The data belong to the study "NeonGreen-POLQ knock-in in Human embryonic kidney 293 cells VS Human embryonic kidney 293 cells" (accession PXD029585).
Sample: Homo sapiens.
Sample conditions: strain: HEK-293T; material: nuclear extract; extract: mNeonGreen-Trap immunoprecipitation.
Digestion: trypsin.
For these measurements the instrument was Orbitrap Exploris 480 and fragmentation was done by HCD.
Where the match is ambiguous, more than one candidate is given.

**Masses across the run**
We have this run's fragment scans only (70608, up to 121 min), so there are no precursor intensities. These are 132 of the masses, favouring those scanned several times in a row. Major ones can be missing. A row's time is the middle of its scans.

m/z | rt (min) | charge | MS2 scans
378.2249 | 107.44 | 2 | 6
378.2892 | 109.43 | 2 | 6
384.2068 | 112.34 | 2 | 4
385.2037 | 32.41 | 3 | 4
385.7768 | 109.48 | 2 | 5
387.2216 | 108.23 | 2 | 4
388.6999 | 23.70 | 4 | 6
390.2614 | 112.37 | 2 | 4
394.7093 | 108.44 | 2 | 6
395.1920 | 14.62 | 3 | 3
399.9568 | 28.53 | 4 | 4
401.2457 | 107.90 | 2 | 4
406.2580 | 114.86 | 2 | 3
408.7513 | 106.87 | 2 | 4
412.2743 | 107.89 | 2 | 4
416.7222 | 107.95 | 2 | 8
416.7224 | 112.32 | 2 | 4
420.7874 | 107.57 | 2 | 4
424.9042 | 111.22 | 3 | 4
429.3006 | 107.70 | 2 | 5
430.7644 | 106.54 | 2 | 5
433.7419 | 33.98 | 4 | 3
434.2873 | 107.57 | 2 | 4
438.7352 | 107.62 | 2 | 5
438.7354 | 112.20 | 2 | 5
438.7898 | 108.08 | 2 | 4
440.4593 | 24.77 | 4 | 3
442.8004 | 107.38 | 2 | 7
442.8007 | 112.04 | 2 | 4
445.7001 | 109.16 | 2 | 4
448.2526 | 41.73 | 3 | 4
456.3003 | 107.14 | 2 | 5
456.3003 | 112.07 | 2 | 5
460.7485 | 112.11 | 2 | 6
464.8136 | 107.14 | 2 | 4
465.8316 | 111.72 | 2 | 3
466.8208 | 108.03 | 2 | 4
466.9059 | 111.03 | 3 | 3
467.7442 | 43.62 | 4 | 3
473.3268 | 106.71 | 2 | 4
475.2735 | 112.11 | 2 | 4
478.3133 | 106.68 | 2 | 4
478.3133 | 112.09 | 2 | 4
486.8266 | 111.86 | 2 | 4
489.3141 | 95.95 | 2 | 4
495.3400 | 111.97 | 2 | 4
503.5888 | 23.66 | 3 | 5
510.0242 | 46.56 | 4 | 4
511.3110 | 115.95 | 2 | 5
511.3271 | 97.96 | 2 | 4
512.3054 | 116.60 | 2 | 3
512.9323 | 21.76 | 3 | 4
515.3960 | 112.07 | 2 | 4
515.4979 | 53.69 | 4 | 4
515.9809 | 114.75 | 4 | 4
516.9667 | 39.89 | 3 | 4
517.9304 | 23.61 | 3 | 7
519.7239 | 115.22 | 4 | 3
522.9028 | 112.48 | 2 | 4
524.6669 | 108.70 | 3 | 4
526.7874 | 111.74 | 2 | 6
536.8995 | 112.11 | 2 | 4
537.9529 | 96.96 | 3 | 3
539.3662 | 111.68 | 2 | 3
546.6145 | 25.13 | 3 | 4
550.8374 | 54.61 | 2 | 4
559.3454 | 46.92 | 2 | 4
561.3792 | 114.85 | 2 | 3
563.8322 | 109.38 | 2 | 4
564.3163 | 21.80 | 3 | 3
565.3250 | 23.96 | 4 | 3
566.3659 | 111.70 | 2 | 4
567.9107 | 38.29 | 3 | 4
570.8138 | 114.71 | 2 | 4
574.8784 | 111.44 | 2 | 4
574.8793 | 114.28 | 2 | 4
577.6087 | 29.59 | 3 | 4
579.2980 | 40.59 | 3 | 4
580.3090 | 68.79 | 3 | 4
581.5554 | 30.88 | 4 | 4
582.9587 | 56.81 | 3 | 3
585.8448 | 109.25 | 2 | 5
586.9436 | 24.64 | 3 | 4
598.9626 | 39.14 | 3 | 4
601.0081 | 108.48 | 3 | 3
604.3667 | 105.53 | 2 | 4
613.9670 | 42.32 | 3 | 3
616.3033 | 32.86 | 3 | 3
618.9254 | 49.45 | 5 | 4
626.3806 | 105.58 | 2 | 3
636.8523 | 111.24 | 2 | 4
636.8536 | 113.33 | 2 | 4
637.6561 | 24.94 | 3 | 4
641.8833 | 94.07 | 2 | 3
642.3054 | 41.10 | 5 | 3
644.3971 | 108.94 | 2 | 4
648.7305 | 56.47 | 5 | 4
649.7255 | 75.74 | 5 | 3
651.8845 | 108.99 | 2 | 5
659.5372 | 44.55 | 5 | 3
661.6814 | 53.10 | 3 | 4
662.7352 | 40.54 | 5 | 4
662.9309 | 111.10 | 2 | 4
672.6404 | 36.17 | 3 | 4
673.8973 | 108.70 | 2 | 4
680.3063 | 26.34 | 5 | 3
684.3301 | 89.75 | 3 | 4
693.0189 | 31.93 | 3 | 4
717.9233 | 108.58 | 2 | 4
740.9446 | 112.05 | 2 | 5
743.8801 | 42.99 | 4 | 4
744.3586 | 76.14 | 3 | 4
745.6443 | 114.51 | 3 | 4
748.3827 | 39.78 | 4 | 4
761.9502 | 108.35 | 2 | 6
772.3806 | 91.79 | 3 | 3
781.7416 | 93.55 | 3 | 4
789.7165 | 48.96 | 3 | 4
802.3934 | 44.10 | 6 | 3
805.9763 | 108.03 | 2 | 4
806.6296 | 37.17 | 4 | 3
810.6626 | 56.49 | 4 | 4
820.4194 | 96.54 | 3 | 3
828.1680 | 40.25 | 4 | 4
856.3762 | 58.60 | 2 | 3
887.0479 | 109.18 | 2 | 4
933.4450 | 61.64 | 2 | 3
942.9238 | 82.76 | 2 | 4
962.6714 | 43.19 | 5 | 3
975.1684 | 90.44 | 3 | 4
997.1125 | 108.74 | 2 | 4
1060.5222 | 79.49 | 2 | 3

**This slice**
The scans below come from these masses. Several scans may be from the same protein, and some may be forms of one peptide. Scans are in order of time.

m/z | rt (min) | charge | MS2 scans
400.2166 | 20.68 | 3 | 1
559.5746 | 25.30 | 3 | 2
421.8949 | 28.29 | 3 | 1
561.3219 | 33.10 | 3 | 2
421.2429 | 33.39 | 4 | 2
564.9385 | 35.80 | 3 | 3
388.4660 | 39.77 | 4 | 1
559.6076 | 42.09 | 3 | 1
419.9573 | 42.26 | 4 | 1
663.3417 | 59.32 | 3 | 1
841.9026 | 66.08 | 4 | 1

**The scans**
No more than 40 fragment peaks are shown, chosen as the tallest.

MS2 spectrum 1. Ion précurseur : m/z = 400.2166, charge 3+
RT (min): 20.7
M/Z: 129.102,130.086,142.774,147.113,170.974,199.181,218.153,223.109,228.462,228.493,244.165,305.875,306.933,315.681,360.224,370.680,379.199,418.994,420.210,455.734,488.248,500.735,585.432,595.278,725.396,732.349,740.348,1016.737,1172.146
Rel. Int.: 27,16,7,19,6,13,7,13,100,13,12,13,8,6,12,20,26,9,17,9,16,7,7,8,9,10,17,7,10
Plausible peptides:
1. HRVSMEVAAAK	99%
Protein: 1-acyl-sn-glycerol-3-phosphate acyltransferase gamma (AGPAT3, Q9NRZ7)
Explained peaks:
129.102 y1-H2O
130.086 y1-NH3
147.113 y1
218.153 y2
360.224 y4
370.680 b6++
420.210 b7++
455.734 b8++
740.348 b6

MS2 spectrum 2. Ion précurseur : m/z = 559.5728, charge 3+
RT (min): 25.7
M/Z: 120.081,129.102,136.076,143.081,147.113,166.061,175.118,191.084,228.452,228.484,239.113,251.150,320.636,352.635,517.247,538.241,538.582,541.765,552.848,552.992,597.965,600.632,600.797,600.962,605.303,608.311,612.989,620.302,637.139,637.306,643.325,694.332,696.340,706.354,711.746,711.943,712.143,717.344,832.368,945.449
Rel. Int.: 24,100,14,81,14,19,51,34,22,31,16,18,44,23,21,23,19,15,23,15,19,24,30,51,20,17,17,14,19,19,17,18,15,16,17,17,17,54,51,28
Plausible peptides:
1. HM(ox)M(ox)YHLDGNSHFR	90%
Protein: Zinc finger protein 644 (ZNF644, Q9H582)
Explained peaks:
120.081 imm. F
136.076 imm. Y
175.118 y1
538.241 precursor-CH4SO+++
541.765 y9++
717.344 y6
832.368 y7
945.449 y8

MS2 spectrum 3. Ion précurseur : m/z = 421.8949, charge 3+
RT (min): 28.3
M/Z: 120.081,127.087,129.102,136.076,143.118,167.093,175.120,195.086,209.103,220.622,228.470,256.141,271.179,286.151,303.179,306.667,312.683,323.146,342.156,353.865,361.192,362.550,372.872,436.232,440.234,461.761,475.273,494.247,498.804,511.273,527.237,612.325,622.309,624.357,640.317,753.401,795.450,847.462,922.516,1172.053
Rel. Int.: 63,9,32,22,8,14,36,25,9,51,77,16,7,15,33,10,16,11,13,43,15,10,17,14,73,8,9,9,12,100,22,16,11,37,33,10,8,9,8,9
Plausible peptides:
1. FGHGAGLLAHQR	99%
Protein: Zinc finger protein 787 (ZNF787, Q6DD87)
Explained peaks:
120.081 imm. F
167.093 int. GH-CO
175.120 y1
195.086 int. GH
209.103 int. AH
220.622 y3++
256.141 y4++
286.151 y2-NH3
303.179 y2
312.683 y5++
323.146 int. GHGA
342.156 b3
353.865 y10+++
372.872 y11+++
440.234 y3
461.761 y9++
494.247 y4-NH3
511.273 y4
527.237 b6
612.325 a7
622.309 b7-H2O
624.357 y5
640.317 b7
753.401 b8
922.516 y9

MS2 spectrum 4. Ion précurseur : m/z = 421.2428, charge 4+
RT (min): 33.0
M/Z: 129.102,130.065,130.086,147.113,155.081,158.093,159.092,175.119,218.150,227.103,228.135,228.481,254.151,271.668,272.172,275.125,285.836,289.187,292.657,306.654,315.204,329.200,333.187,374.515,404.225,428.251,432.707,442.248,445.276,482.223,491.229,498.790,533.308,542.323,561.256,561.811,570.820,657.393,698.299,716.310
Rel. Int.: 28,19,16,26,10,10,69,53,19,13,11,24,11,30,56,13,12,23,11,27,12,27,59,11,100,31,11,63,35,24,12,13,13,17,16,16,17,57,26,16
Plausible peptides:
1. HLRLHPELSGPGVAAK	99%
Protein: Zinc finger protein 787 (ZNF787, Q6DD87)
Explained peaks:
129.102 y1-H2O
130.086 y1-NH3
147.113 y1
218.150 y2
228.135 int. GVA
254.151 int. PGV
271.668 y6++
289.187 y3
329.200 b5++
428.251 y5-NH3
442.248 b7++
445.276 y5
498.790 b8++
542.323 y6
561.811 b10-H2O++
570.820 b10++
657.393 b5

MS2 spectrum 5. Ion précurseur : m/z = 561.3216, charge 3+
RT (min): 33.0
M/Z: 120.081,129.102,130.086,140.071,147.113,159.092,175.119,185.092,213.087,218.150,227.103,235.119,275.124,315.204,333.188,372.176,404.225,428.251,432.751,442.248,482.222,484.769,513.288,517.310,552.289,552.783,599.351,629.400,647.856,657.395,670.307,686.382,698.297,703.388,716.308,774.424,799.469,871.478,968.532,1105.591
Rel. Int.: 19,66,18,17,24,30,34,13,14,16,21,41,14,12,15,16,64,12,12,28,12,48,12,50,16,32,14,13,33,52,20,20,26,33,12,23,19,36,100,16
The same neutral mass as scan 4, in a different charge state and at about the same time. Shared peaks include scan 4's b5, b7++, y1 and y2.
Plausible peptides:
1. HLRLHPELSGPGVAAK	90%
Protein: Zinc finger protein 787 (ZNF787, Q6DD87)
Explained peaks:
129.102 y1-H2O
130.086 y1-NH3
147.113 y1
218.150 y2
428.251 y5-NH3
442.248 b7++
513.288 y11++
599.351 y7
629.400 a5
647.856 b12++
657.395 b5
686.382 y8
799.469 y9

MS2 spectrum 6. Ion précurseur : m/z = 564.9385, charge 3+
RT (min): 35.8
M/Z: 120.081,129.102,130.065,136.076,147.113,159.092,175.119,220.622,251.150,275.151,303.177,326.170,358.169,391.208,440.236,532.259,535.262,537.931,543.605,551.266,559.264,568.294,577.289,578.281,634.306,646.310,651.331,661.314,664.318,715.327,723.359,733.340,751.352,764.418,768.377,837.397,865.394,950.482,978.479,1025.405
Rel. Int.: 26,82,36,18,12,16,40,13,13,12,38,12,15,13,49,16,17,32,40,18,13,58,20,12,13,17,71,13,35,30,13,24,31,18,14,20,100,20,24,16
Plausible peptides:
1. RFSWSSNLM(ox)QHQR	99%
Protein: Zinc finger protein 787 (ZNF787, Q6DD87)
Explained peaks:
120.081 imm. F
159.092 imm. W
175.119 y1
220.622 y3++
303.177 y2
326.170 y5-CH4SO++
358.169 y5++
391.208 b3
440.236 y3
543.605 precursor-CH4SO+++
551.266 y4-NH3
559.264 precursor-NH3+++
568.294 y4
577.289 b4
646.310 b5-H2O
651.331 y5-CH4SO
664.318 b5
715.327 y5
723.359 a6
733.340 b6-H2O
751.352 b6
764.418 y6-CH4SO
837.397 a7
865.394 b7
950.482 a8
978.479 b8

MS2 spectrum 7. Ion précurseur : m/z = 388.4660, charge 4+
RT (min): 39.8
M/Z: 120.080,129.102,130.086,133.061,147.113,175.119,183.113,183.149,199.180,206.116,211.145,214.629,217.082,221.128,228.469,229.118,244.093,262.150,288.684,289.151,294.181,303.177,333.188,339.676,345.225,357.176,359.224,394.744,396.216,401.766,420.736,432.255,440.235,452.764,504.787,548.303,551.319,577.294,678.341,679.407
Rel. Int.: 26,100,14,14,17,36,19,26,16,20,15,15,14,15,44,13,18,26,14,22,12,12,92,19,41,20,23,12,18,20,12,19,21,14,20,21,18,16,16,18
Plausible peptides:
1. LDQVSSEIKEKFK	99%
Protein: Very-long-chain 3-oxoacyl-CoA reductase (HSD17B12, Q53GQ0)
Explained peaks:
120.080 imm. F
129.102 y1-H2O
130.086 y1-NH3
147.113 y1
229.118 b2
294.181 y2
357.176 b3
452.764 y7-NH3++
504.787 y8++
548.303 y9++
551.319 y4
679.407 y5

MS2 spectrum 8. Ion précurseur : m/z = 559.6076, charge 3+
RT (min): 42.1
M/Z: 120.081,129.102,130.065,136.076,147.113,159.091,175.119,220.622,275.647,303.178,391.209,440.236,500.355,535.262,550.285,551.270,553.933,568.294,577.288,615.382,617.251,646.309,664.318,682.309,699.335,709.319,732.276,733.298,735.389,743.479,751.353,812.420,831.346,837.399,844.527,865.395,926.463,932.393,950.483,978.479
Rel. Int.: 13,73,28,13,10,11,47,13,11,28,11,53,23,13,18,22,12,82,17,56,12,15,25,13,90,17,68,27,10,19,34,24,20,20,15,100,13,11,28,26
Compared with scan 6, the neutral mass is about 15.99 Da lighter. The peaks in common include scan 6's b6, b7, b8, y1, y2, y3, y3++ and y4. Moved by the same mass: scan 6's y5 to 699.335.
Plausible peptides:
1. RFSWSSNLMQHQR	99%
Protein: Zinc finger protein 787 (ZNF787, Q6DD87)
Explained peaks:
120.081 imm. F
159.091 imm. W
175.119 y1
220.622 y3++
303.178 y2
391.209 b3
440.236 y3
550.285 y4-H2O
551.270 y4-NH3
553.933 precursor-NH3+++
568.294 y4
577.288 b4
646.309 b5-H2O
664.318 b5
682.309 y5-NH3
699.335 y5
751.353 b6
812.420 y6
837.399 a7
865.395 b7
926.463 y7
950.483 a8
978.479 b8

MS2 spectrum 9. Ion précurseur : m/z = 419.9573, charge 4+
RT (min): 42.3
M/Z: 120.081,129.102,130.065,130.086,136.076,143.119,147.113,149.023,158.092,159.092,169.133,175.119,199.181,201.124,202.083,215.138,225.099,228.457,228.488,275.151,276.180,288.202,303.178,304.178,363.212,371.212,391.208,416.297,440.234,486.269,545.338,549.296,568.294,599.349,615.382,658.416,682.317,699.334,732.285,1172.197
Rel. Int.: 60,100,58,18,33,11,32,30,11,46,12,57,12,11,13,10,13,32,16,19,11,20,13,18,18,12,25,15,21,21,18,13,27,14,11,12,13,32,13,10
The same neutral mass as scan 8, in a different charge state and at about the same time. Recurring here: scan 8's b3, y1, y2, y3, y4 and y5.
Plausible peptides:
1. RFSWSSNLMQHQR	99%
Protein: Zinc finger protein 787 (ZNF787, Q6DD87)
Explained peaks:
120.081 imm. F
158.092 y1-NH3
159.092 imm. W
175.119 y1
276.180 a2
303.178 y2
304.178 b2
363.212 a3
391.208 b3
440.234 y3
568.294 y4
699.334 y5

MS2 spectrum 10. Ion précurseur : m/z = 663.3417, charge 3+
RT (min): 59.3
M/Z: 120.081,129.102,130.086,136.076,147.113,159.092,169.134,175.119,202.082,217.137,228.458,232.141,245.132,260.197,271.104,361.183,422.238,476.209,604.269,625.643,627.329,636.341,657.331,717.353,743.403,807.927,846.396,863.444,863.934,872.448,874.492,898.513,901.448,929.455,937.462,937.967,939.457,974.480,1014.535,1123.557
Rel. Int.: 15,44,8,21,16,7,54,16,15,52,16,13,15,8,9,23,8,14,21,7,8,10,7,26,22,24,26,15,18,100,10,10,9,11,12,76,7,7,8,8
Plausible peptides:
1. LMEEIRELKELQDEGR	99%
Protein: Zinc finger protein 644 (ZNF644, Q9H582)
Explained peaks:
175.119 y1
217.137 a2
232.141 y2
245.132 b2
361.183 y3
476.209 y4
604.269 y5
625.643 y15+++
627.329 b10-H2O++
636.341 b10++
717.353 y6
743.403 y12++
807.927 y13++
846.396 y7
863.444 y14-H2O++
863.934 y14-NH3++
872.448 y14++
901.448 b7
929.455 y15-NH3++
937.967 y15++
1014.535 b8

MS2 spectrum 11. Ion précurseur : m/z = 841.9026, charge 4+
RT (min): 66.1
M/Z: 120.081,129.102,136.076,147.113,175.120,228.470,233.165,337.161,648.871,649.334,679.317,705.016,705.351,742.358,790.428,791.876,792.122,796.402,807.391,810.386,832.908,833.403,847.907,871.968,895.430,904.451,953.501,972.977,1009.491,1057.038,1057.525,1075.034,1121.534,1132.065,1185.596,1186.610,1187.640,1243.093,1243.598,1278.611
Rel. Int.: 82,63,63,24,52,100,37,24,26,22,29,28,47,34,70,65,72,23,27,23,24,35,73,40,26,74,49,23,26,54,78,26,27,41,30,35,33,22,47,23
Plausible peptides:
1. AQHGDGLGAAGGEEPAHICVECGEGFVQGAALRR with an M+2 precursor	90%
Protein: Zinc finger protein 787 (ZNF787, Q6DD87)
Explained peaks:
120.081 imm. F
175.120 y1
337.161 b3
679.317 b7
705.016 y20+++
705.351 y20+++ iso1
796.402 y15++
807.391 b9
847.907 y16++
895.430 y27+++
904.451 y17++
972.977 y18++
1009.491 y31+++
1057.038 y20++
1121.534 y21++
1186.610 y11-NH3
1243.093 y24++
1243.598 y24++ iso1
1278.611 y25++

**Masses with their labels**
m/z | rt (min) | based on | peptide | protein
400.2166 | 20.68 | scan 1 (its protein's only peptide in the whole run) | HRVSMEVAAAK | AGPAT3 (rests on one peptide)
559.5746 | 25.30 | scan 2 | HM(ox)M(ox)YHLDGNSHFR | ZNF644
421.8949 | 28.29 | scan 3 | FGHGAGLLAHQR | ZNF787
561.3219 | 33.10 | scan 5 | HLRLHPELSGPGVAAK | ZNF787
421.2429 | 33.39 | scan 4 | HLRLHPELSGPGVAAK | ZNF787
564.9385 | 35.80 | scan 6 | RFSWSSNLM(ox)QHQR | ZNF787
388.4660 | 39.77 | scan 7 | LDQVSSEIKEKFK | HSD17B12
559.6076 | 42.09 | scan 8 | RFSWSSNLMQHQR | ZNF787
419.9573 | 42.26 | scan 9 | RFSWSSNLMQHQR | ZNF787
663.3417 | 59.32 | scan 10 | LMEEIRELKELQDEGR | ZNF644
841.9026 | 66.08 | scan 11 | AQHGDGLGAAGGEEPAHICVECGEGFVQGAALRR with an M+2 precursor | ZNF787

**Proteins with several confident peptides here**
- Scans 2 and 10: 2 peptides of Zinc finger protein 644 (ZNF644, Q9H582). These scans cover residues 428-440 and 477-492 of its 1327 residues.
- Scans 3, 4, 5, 6, 8, 9 and 11: 4 peptides of Zinc finger protein 787 (ZNF787, Q6DD87). These scans cover residues 130-142, 196-211 and 289-334 of its 382 residues.